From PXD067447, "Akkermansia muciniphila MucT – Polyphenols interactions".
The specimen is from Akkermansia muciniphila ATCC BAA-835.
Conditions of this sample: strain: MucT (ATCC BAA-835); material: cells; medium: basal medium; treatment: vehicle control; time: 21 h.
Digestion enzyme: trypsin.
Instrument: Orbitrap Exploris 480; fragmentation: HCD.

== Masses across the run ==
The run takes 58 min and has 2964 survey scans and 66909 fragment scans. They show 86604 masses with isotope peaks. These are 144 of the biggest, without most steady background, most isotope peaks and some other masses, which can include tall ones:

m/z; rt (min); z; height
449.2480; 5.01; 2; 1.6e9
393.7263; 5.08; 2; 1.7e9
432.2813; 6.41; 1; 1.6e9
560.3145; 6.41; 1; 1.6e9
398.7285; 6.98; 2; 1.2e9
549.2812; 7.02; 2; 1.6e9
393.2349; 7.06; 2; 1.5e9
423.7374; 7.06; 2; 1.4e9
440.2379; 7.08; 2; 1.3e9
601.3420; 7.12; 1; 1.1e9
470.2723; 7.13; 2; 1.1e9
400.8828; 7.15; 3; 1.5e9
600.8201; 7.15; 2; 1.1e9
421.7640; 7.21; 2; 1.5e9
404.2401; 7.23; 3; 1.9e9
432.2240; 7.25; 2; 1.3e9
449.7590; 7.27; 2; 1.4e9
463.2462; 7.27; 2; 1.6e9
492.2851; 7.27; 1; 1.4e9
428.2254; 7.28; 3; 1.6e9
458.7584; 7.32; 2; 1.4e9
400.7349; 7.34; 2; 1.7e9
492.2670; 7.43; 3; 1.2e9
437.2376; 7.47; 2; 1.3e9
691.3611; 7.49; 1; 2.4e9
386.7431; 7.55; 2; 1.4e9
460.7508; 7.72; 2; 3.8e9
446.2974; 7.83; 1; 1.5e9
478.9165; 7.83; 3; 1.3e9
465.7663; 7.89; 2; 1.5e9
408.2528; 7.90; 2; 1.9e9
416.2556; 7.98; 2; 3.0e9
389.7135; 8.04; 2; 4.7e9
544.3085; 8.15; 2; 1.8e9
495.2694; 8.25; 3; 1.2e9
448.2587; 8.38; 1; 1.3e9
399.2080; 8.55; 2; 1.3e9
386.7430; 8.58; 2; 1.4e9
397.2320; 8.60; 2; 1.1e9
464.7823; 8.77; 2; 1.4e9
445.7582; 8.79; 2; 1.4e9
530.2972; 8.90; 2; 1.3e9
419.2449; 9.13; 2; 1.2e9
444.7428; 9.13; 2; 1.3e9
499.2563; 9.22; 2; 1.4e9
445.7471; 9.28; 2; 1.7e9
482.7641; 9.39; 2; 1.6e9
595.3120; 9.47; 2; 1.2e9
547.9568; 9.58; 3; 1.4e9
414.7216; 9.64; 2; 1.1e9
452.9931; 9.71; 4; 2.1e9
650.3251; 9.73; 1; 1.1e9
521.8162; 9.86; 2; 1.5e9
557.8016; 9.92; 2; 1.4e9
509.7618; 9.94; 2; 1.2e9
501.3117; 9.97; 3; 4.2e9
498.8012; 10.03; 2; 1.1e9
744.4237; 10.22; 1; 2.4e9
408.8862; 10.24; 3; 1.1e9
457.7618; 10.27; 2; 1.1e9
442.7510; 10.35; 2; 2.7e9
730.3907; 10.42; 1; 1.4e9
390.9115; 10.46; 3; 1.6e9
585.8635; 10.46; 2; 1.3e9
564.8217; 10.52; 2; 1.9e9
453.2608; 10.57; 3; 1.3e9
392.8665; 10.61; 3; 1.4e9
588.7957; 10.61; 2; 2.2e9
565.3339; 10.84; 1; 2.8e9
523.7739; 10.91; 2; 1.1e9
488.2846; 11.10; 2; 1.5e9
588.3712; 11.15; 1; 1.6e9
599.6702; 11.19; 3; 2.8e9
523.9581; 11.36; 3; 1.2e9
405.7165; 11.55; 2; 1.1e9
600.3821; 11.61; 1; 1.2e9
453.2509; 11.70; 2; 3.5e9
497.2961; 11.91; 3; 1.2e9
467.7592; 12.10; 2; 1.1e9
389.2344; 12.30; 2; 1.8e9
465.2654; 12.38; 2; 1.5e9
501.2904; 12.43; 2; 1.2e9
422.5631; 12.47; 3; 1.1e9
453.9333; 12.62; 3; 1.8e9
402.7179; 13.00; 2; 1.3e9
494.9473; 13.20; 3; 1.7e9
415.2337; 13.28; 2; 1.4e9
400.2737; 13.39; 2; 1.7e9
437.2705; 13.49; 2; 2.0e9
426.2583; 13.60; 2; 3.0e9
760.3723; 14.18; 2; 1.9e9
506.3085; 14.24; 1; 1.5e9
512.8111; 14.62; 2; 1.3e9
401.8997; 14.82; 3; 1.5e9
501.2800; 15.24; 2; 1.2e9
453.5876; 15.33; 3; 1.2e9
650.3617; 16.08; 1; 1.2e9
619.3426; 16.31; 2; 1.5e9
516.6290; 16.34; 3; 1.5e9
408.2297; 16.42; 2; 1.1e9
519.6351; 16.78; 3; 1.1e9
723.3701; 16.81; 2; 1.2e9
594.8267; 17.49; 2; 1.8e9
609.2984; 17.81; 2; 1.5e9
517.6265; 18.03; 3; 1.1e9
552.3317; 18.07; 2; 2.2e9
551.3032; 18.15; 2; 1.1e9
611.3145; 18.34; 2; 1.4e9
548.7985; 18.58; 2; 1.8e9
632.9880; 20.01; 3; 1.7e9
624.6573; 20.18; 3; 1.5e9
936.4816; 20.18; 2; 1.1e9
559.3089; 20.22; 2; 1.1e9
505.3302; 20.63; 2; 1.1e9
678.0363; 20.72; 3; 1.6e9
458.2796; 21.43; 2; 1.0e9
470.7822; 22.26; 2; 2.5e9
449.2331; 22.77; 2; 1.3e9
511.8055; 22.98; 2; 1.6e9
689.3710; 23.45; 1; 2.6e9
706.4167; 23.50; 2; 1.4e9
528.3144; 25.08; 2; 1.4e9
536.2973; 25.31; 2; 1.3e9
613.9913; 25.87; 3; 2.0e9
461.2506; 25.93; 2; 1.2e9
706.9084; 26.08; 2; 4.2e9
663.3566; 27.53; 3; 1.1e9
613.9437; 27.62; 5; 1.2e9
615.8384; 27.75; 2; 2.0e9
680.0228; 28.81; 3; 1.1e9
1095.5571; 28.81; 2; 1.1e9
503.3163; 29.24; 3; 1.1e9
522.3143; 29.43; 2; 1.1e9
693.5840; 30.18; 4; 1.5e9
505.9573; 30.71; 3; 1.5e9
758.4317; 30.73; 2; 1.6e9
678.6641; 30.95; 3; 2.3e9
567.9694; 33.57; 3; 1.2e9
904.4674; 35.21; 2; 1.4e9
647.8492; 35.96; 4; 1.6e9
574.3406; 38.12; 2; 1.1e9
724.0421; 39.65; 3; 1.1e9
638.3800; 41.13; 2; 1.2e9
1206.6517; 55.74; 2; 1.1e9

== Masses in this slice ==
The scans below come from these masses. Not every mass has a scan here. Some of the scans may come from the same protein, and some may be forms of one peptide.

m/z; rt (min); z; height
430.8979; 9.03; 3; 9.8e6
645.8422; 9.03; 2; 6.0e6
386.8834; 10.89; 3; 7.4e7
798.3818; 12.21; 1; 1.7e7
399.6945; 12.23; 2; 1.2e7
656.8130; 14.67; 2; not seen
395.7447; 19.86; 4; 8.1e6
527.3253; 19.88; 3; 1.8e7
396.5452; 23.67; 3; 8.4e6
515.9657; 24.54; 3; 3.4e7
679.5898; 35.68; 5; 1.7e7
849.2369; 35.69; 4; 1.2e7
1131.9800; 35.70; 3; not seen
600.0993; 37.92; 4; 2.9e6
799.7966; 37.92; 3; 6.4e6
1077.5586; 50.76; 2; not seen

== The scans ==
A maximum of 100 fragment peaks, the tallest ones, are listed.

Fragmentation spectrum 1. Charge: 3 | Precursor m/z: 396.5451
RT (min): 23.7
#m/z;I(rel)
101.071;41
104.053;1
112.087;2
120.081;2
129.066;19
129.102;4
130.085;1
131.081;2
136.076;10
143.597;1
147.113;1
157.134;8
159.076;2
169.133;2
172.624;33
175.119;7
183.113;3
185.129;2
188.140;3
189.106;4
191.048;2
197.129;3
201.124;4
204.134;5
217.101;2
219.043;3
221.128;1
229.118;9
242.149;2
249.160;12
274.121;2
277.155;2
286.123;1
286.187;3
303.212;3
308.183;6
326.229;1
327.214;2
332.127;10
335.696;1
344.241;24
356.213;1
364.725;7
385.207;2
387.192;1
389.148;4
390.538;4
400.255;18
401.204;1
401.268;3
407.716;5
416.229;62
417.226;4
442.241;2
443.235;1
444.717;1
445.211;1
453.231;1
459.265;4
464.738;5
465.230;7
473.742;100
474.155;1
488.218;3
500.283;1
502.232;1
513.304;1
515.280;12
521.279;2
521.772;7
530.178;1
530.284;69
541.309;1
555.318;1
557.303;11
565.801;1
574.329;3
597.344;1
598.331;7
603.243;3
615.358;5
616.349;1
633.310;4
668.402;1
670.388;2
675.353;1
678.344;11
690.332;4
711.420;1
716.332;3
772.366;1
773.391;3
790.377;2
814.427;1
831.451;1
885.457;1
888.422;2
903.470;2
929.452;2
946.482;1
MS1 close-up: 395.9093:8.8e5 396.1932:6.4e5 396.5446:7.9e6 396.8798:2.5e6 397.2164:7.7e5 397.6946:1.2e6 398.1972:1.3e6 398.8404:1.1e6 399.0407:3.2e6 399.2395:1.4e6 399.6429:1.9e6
Assignments: no ion series assigned
What it could be: no reliable match

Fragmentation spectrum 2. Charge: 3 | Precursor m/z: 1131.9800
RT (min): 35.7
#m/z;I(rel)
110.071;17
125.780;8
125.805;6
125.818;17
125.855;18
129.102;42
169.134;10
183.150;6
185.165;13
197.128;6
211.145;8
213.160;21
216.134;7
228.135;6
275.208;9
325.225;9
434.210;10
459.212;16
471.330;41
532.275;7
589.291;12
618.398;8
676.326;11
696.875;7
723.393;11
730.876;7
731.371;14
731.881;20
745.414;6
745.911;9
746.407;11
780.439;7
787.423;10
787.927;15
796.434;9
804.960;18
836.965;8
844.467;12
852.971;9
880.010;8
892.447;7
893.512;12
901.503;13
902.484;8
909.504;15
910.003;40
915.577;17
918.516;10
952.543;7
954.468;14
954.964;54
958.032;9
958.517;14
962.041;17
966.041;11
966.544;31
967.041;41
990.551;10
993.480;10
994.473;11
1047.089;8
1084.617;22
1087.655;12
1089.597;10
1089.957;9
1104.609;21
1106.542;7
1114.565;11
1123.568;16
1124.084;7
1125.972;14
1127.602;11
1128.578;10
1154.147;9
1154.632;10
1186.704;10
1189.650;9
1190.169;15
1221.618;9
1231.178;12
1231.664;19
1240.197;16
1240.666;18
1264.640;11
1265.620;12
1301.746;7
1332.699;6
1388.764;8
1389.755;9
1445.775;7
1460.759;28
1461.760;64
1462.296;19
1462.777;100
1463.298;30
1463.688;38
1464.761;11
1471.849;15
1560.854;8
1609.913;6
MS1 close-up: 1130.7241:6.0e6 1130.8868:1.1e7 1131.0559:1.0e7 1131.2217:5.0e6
Assignments: 275.208 y2 +KK, 471.330 y4 +PV, 618.398 y5 +F, 915.577 y8 +PSL, 1087.655 y10 +AT, 1186.704 y11 +V, 1301.746 y12 +D, 1471.849 y14 +GL, 804.960 y15 2+ +H, 918.516 y18 2+ +GGL, 1084.617 y30 3+, 1445.775 b13, 723.393 b13 2+, 836.965 b16 2+ +LGG, 893.512 b17 2+ +L, 962.041 b18 2+ +H, 990.551 b19 2+ +G, 1047.089 b20 2+ +L, 1104.609 b21 2+ +D, 1154.147 b22 2+ +V, 1189.650 b23 2+ +A, 1240.197 b24 2+ +T, 1388.764 b27 2+ +PSL, 1462.296 b28 2+ +F, 129.102 y1-H2O, 796.434 y15-NH3 2+, 909.504 y18-H2O 2+, 910.003 y18-NH3 2+, 966.041 y19-H2O 2+, 966.544 y19-NH3 2+, 1231.178 b24-H2O 2+, 1231.664 b24-NH3 2+, 1125.972 p-H2O 3+, 228.135 int. LGG, 325.225 int. PVK, 110.071 immonium H, 967.041 y19-NH3 2+ 13C
What it could be: {"AAPPAHRVQLYLQLGGLHGLDVATPSLFPVKK": "high, 90%"}

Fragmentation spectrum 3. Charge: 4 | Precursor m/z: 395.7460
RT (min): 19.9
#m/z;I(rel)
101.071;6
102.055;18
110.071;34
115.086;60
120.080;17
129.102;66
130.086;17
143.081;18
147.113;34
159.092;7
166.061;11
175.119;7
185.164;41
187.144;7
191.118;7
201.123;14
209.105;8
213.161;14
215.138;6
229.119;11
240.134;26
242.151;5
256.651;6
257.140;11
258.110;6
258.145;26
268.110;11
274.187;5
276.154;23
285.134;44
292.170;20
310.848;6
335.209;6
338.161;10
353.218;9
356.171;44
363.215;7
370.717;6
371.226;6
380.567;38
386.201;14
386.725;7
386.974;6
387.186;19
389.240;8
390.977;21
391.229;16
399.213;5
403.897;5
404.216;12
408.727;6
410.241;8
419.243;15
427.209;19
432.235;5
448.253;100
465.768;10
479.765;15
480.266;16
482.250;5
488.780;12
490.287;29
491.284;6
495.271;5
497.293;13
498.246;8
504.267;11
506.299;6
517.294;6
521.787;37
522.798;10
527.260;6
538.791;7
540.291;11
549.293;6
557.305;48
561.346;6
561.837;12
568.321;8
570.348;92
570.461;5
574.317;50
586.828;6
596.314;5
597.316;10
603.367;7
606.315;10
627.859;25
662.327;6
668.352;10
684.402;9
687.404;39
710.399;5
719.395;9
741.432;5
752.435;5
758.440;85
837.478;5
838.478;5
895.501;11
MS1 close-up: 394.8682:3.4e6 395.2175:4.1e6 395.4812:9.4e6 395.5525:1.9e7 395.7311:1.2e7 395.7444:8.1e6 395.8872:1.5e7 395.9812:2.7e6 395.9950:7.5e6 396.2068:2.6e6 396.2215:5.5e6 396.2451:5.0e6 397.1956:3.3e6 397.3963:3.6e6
Assignments: 147.113 y1 +K, 517.294 y4 +ELQ, 570.348 y10 2+, 380.567 y10 3+, 627.859 y11 2+ +D, 684.402 y12 2+ +L, 213.161 b2 +IV, 129.102 y1-H2O, 130.086 y1-NH3, 258.145 y2-NH3, 371.226 y3-NH3, 561.346 y10-H2O 2+, 561.837 y10-NH3 2+, 185.164 a2, 101.071 immonium Q, 102.055 immonium E
What it could be: {"IVLDPALRGKELQK": "high, 85%"}
Another precursor seems to contribute: AAFHALGLQEK, 3+, precursor 395.55. Ions: 143.081 b2, 276.154 y2, 404.216 y3, 427.209 b4, 498.246 b5, 574.317 y5, 668.352 b7, 687.404 y6, 758.440 y7, 895.501 y8

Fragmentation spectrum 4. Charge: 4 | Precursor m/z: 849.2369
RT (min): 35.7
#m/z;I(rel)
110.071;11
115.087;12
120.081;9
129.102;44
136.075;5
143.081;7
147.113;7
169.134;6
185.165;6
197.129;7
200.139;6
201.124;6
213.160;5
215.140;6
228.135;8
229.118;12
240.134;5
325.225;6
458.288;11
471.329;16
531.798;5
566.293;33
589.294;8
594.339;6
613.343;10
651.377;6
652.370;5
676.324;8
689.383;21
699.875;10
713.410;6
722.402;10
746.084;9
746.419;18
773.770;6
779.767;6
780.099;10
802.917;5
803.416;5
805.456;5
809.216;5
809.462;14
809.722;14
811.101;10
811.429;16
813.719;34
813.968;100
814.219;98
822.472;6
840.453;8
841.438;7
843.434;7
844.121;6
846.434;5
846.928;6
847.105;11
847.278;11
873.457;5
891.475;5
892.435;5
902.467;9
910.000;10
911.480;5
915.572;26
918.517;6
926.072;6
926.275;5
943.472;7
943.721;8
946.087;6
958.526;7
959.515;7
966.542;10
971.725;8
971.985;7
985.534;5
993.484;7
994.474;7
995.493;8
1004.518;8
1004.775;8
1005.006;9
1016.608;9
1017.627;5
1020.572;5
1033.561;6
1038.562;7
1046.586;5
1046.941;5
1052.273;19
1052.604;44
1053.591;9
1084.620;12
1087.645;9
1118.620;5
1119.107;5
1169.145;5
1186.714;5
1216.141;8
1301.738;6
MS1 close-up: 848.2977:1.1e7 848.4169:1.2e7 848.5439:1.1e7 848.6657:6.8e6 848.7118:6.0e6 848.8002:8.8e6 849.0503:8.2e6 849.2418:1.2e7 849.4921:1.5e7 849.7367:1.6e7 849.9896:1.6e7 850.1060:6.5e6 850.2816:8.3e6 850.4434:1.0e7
The same neutral mass as scan 2, in a different charge state and at about the same time. Shared peaks include that scan's y4, y8, y10, y11, y12, y18 2+ and y30 3+.
Assignments: 147.113 y1 +K, 471.329 y4 +PVK, 915.572 y8, 458.288 y8 2+, 1016.608 y9 +T, 1087.645 y10 +A, 1186.714 y11 +V, 1301.738 y12 +D, 651.377 y12 2+, 918.517 y18 2+, 1052.273 y29 3+, 1084.620 y30 3+ +P, 813.719 y30 4+, 143.081 b2 +AA, 240.134 b3 +P, 129.102 y1-H2O, 910.000 y18-NH3 2+, 966.542 y19-NH3 2+, 911.480 b9-NH3, 1038.562 b20-NH3 2+, 115.087 a2, 110.071 immonium H, 120.081 immonium F, 136.075 immonium Y, 813.968 y30 4+ 13C, 814.219 y30 4+ 13C2, 1052.604 y29 3+ 13C
What it could be: {"AAPPAHRVQLYLQLGGLHGLDVATPSLFPVKK": "high, 90%"}

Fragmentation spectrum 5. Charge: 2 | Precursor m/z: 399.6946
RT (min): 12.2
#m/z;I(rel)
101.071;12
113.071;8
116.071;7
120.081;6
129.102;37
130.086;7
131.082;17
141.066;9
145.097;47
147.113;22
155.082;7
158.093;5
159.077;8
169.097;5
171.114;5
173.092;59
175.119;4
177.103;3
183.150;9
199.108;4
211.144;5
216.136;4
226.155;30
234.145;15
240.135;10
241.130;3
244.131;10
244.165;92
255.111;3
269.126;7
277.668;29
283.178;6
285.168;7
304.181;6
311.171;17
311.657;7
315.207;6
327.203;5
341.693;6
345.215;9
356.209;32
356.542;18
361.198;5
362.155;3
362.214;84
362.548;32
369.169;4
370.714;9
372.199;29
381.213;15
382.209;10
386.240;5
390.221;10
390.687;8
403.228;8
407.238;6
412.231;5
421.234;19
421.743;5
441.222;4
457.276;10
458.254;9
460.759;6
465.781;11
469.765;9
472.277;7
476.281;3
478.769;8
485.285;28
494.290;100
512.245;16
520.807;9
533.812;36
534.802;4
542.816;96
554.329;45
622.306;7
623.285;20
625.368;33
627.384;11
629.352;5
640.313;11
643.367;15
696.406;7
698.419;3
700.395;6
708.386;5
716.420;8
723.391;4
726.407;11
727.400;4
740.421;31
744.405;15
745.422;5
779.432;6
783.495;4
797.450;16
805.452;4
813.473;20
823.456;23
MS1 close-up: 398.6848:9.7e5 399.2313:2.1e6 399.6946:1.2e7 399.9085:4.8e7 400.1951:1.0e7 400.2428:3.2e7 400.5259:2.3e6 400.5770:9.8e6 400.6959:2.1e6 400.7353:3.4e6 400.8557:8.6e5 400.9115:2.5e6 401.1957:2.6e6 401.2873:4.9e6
Assignments: 147.113 y1 +K, 234.145 y2 +S, 381.213 y3 +F, 640.313 y5 +QM, 159.077 b2 +GT, 129.102 y1-H2O, 130.086 y1-NH3, 216.136 y2-H2O, 622.306 y5-H2O, 623.285 y5-NH3, 311.657 y5-H2O 2+, 141.066 b2-H2O, 269.126 b3-H2O, 131.082 a2, 390.687 p-H2O 2+, 101.071 immonium Q, 120.081 immonium F
What it could be: {"GTQMFSK": "high, 90%"}

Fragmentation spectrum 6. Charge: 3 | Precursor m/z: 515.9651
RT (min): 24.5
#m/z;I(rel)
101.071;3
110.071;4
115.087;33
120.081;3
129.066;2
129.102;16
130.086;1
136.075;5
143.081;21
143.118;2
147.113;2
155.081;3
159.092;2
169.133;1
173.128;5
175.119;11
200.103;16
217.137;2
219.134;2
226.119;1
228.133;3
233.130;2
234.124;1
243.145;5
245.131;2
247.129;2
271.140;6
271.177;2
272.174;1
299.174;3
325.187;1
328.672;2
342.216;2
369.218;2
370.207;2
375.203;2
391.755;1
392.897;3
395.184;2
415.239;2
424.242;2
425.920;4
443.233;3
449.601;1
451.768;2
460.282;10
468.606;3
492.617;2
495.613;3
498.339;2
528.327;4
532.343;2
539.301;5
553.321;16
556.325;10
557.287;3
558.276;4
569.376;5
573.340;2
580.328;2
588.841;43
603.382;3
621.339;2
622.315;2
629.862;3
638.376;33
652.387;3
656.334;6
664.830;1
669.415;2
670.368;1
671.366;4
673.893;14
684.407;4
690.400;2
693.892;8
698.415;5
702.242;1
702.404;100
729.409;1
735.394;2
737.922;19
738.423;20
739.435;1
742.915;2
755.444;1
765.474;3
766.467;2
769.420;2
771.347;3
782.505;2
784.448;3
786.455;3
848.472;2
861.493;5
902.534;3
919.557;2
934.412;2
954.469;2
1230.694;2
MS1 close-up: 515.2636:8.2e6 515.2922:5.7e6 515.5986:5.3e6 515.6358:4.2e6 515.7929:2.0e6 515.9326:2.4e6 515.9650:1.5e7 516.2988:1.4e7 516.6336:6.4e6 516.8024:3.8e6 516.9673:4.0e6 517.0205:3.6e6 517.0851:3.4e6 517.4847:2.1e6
Assignments: 175.119 y1 +R, 556.325 y4 +PQR, 669.415 y5 +L, 782.505 y6 +L, 391.755 y6 2+, 919.557 y7 +H, 460.282 y7 2+, 553.321 y8 2+ +W, 588.841 y9 2+ +A, 638.376 y10 2+ +V, 673.893 y11 2+ +A, 449.601 y11 3+, 702.404 y12 2+ +G, 468.606 y12 3+, 737.922 y13 2+ +A, 143.081 b2 +AA, 200.103 b3 +G, 271.140 b4 +A, 370.207 b5 +V, 539.301 y4-NH3, 652.387 y5-NH3, 765.474 y6-NH3, 902.534 y7-NH3, 451.768 y7-NH3 2+, 580.328 y9-NH3 2+, 629.862 y10-NH3 2+, 693.892 y12-NH3 2+, 729.409 y13-NH3 2+, 115.087 a2, 243.145 a4, 342.216 a5, 129.066 int. AG, 226.119 int. PQ, 228.133 int. GAV, 395.184 int. AWH, 101.071 immonium Q, 110.071 immonium H, 159.092 immonium W, 738.423 y13 2+ 13C
What it could be: {"AAGAVAWHLLPQRR": "very high, 99%"}

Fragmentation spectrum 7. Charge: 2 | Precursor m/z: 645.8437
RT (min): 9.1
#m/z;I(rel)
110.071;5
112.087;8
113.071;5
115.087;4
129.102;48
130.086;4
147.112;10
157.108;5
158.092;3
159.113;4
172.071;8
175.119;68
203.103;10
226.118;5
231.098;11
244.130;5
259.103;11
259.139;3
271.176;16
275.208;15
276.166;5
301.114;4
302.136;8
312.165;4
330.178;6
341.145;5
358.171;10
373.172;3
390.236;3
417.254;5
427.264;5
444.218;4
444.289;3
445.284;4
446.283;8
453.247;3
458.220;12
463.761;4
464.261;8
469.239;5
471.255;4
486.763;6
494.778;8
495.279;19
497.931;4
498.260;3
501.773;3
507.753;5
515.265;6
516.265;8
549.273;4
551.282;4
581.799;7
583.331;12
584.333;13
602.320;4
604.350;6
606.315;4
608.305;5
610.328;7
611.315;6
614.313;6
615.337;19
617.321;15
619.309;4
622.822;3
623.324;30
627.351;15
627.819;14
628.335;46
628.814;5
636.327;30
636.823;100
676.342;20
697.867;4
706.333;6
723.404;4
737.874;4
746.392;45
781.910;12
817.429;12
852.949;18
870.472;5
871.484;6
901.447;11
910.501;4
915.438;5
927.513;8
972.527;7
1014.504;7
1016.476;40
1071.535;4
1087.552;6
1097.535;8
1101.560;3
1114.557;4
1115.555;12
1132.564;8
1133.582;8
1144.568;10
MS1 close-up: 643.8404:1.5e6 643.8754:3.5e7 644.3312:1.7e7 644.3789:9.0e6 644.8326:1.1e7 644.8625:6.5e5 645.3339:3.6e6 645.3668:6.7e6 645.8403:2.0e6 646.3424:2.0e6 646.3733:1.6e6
Assignments: 147.112 y1 +K, 275.208 y2 +K, 390.236 y3 +D, 615.337 y5 +PQ, 495.279 y8 2+ +RFA, 602.320 y10 2+ +VD, 302.136 b3 +SVD, 676.342 b6 +RFA, 901.447 b8 +PQ, 1016.476 b9 +D, 1144.568 b10 +K, 129.102 y1-H2O, 130.086 y1-NH3, 972.527 y8-NH3, 486.763 y8-NH3 2+, 1087.552 y9-NH3, 159.113 a2, 112.087 immonium R-NH3
What it could be: {"SVDRFAPQDKK": "very high, 99%"}

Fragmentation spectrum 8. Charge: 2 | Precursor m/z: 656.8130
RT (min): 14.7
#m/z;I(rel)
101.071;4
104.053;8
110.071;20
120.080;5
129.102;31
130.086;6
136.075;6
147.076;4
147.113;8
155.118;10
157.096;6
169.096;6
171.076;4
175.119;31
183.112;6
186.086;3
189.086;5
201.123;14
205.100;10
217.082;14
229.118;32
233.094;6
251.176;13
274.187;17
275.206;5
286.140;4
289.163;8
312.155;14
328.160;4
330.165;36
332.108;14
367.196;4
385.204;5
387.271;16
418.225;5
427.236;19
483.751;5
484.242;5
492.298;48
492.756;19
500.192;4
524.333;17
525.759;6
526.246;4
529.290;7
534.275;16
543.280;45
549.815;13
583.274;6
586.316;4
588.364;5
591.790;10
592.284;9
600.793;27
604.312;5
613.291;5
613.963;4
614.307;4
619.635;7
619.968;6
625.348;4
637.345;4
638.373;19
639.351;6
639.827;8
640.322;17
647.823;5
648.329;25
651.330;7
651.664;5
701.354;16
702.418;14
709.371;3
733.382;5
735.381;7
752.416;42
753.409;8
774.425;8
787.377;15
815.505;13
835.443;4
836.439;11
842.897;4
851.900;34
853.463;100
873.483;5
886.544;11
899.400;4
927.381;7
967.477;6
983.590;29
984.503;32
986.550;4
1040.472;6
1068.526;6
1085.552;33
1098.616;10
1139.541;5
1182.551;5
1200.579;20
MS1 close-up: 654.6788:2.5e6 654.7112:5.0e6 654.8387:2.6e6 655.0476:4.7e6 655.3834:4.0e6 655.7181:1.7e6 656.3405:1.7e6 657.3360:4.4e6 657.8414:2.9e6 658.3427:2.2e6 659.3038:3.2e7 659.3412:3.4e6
Assignments: no ion series assigned
What it could be: unknown
A peptide near this m/z would explain some peaks: LDTMTNNHLVR, 2+, precursor 657.33. Ions: 175.119 y1, 229.118 b2, 274.187 y2, 330.165 b3, 387.271 y3, 524.333 y4, 638.373 y5, 752.416 y6, 853.463 y7, 984.503 y8, 1085.552 y9, 1200.579 y10

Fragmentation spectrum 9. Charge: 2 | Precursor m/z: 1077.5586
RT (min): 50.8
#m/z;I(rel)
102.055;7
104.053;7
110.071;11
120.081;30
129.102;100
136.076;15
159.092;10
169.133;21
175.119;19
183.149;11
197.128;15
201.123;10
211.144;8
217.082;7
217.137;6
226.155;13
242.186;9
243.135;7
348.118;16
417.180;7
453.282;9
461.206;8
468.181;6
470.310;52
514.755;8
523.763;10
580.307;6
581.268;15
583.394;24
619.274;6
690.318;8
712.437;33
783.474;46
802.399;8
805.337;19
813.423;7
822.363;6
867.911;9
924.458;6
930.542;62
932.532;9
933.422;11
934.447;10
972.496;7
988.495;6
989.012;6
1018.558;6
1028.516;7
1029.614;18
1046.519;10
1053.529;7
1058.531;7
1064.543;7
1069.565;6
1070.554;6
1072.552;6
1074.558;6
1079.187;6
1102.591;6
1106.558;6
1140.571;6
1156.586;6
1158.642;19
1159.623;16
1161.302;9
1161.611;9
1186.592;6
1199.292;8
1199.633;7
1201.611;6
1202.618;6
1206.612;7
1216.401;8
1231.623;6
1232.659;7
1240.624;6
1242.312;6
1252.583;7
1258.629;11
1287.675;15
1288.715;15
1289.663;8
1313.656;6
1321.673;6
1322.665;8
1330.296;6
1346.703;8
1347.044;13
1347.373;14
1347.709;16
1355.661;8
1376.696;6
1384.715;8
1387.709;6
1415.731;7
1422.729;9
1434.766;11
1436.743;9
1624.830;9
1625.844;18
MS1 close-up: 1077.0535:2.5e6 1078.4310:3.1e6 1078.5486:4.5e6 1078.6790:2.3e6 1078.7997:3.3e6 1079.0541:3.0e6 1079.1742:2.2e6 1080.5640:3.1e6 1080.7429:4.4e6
Assignments: no ion series assigned
What it could be: unidentified

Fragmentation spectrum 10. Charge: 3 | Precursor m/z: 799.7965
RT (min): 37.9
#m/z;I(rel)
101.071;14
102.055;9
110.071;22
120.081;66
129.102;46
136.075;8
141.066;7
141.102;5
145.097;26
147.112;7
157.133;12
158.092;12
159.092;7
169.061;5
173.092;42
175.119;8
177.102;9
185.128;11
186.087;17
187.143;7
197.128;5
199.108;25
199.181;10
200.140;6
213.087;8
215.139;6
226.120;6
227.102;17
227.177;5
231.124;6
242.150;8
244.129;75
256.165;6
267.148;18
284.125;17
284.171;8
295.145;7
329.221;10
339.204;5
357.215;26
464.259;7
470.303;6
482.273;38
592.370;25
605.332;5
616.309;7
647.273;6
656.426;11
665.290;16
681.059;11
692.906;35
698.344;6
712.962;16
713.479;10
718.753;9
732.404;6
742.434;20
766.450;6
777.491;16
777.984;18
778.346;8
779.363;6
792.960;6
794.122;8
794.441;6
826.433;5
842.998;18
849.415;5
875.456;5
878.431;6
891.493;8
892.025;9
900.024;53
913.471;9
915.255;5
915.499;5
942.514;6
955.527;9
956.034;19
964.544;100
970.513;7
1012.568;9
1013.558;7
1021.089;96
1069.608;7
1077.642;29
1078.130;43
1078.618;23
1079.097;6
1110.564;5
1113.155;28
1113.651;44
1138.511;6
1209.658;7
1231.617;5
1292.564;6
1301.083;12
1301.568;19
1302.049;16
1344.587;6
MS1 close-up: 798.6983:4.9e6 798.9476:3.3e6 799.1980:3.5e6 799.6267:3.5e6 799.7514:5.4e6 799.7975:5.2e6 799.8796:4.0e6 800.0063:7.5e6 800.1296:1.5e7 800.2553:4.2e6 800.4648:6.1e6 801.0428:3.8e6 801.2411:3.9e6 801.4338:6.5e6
Assignments: 175.119 y1 +R, 592.370 y10 2+, 656.426 y11 2+ +K, 712.962 y12 2+ +L, 777.491 y13 2+ +E, 842.998 y14 2+ +M, 900.024 y15 2+ +N, 964.544 y16 2+ +E, 1021.089 y17 2+ +L, 1077.642 y18 2+ +L, 718.753 y18 3+, 1113.155 y19 2+ +A, 742.434 y19 3+, 173.092 b2 +TA, 244.129 b3 +A, 357.215 b4 +L, 470.303 b5 +L, 158.092 y1-NH3, 891.493 y15-NH3 2+, 955.527 y16-H2O 2+, 956.034 y16-NH3 2+, 1012.568 y17-NH3 2+, 226.120 b3-H2O, 339.204 b4-H2O, 145.097 a2, 329.221 a4, 794.122 p-NH3 3+, 157.133 int. AL-CO, 185.128 int. AL, 197.128 int. VP, 199.181 int. LL-CO, 227.177 int. LL, 256.165 int. AAL, 102.055 immonium E, 136.075 immonium Y, 1113.651 y19 2+ 13C
What it could be: {"TAALLENMELKPYRILVAVPR": "very high, 99%"}

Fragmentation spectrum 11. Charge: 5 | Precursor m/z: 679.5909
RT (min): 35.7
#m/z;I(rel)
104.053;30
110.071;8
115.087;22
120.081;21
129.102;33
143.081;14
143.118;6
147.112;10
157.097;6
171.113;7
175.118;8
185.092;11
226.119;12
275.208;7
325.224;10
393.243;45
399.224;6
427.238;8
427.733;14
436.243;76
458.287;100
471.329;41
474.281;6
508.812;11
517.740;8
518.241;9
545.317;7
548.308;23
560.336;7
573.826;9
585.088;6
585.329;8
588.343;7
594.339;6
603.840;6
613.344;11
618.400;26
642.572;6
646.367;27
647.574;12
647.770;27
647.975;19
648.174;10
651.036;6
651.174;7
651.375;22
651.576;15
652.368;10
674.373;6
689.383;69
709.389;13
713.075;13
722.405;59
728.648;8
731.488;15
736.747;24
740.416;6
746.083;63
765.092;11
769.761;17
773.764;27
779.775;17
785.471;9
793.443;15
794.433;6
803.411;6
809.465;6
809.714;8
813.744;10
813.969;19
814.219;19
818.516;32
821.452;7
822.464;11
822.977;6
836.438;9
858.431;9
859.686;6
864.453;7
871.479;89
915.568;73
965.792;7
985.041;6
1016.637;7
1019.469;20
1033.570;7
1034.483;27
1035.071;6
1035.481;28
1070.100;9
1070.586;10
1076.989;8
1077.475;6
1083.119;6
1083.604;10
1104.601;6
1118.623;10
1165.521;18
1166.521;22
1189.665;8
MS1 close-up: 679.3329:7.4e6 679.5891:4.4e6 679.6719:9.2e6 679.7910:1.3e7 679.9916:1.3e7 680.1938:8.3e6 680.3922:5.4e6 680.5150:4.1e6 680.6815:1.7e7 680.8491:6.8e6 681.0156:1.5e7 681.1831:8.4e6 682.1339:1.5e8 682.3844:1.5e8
The same neutral mass as scan 2, in a different charge state and at about the same time. Recurring here: scan 2's b21 2+, b23 2+, y2, y4, y5 and y8.
Assignments: 147.112 y1 +K, 275.208 y2 +K, 471.329 y4 +PV, 618.400 y5 +F, 731.488 y6 +L, 818.516 y7 +S, 915.568 y8 +P, 458.287 y8 2+, 508.812 y9 2+ +T, 651.375 y12 2+ +DVA, 651.174 y30 5+, 143.081 b2 +AA, 1104.601 b21 2+, 736.747 b21 3+, 769.761 b22 3+ +V, 1189.665 b23 2+ +A, 793.443 b23 3+, 129.102 y1-H2O, 115.087 a2, 325.224 int. PVK, 399.224 int. LDVA, 689.383 int. PAHRVQ, 110.071 immonium H, 120.081 immonium F
What it could be: {"AAPPAHRVQLYLQLGGLHGLDVATPSLFPVKK": "high, 90%"}
Another precursor seems to contribute: MPFKAVEACGMPQTAWLR, 3+, precursor 679.34. Ions: 175.118 y1, 474.281 y3, 545.317 y4, 646.367 y5, 674.373 b6, 803.411 b7, 871.479 y7, 1034.483 b10, 1165.521 b11

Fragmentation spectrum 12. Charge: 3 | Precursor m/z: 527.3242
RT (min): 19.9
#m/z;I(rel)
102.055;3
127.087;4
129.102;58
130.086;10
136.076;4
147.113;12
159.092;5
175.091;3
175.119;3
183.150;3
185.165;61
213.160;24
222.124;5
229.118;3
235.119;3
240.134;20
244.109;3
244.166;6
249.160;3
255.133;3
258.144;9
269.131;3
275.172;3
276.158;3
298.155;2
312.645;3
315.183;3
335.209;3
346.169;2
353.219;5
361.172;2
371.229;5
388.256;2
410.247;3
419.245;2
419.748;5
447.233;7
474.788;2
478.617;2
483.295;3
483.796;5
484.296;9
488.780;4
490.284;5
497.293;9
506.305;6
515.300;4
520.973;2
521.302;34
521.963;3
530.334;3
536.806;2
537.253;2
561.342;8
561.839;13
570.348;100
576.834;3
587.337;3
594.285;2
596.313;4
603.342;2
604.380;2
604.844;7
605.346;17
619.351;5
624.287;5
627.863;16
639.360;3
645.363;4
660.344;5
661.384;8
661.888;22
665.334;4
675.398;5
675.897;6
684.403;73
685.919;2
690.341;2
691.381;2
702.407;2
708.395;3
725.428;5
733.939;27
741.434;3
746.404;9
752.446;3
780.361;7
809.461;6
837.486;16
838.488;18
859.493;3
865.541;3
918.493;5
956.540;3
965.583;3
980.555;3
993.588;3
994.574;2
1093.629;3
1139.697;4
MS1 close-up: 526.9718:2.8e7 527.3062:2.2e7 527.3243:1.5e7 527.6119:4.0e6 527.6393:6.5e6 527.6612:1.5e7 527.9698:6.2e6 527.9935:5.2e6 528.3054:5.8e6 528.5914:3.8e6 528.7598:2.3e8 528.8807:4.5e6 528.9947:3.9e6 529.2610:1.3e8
The same neutral mass as scan 3, at another charge and at about the same time. Recurring here: that scan's b2, y1, y10 2+, y11 2+ and y12 2+.
Assignments: 147.113 y1 +K, 275.172 y2 +Q, 388.256 y3 +L, 702.407 y6 +GKE, 1139.697 y10, 570.348 y10 2+, 627.863 y11 2+ +D, 684.403 y12 2+ +L, 733.939 y13 2+ +V, 213.160 b2 +IV, 129.102 y1-H2O, 130.086 y1-NH3, 258.144 y2-NH3, 371.229 y3-NH3, 561.342 y10-H2O 2+, 561.839 y10-NH3 2+, 619.351 y11-NH3 2+, 675.398 y12-H2O 2+, 675.897 y12-NH3 2+, 725.428 y13-NH3 2+, 185.165 a2, 229.118 int. LD, 102.055 immonium E
What it could be: {"IVLDPALRGKELQK": "very high, 99%"}
Another precursor seems to contribute: NREHSPLTDELIR, 3+, precursor 527.28. Ions: 175.119 y1, 530.334 y4, 537.253 b4, 624.287 b5, 746.404 y6, 859.493 y7, 956.540 y8

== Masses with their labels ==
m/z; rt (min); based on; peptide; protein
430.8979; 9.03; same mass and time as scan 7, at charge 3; SVDRFAPQDKK; Lipid A biosynthesis acyltransferase (B2ULH5)
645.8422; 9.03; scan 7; SVDRFAPQDKK; Lipid A biosynthesis acyltransferase (B2ULH5)
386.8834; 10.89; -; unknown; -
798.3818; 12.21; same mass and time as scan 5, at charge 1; GTQMFSK; Lipid A biosynthesis acyltransferase (B2ULH5)
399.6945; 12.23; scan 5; GTQMFSK; Lipid A biosynthesis acyltransferase (B2ULH5)
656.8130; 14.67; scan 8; unknown; -
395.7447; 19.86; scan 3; IVLDPALRGKELQK; Lipid A biosynthesis acyltransferase (B2ULH5)
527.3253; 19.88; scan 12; IVLDPALRGKELQK; Lipid A biosynthesis acyltransferase (B2ULH5)
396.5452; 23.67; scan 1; unknown; -
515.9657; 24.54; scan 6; AAGAVAWHLLPQRR; Lipid A biosynthesis acyltransferase (B2ULH5)
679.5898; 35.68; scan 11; AAPPAHRVQLYLQLGGLHGLDVATPSLFPVKK; Lipid A biosynthesis acyltransferase (B2ULH5)
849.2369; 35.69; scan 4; AAPPAHRVQLYLQLGGLHGLDVATPSLFPVKK; Lipid A biosynthesis acyltransferase (B2ULH5)
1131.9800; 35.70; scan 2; AAPPAHRVQLYLQLGGLHGLDVATPSLFPVKK; Lipid A biosynthesis acyltransferase (B2ULH5)
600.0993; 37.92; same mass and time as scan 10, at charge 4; TAALLENMELKPYRILVAVPR; Lipid A biosynthesis acyltransferase (B2ULH5)
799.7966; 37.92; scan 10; TAALLENMELKPYRILVAVPR; Lipid A biosynthesis acyltransferase (B2ULH5)
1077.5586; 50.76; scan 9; unknown; -

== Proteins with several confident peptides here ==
- Scans 2, 3, 4, 5, 6, 7, 10, 11 and 12: 6 peptides of Lipid A biosynthesis acyltransferase (Amuc_1541, B2ULH5). These scans cover residues 25-38, 47-60, 159-165, 281-312 and 428-459 of its 619 residues.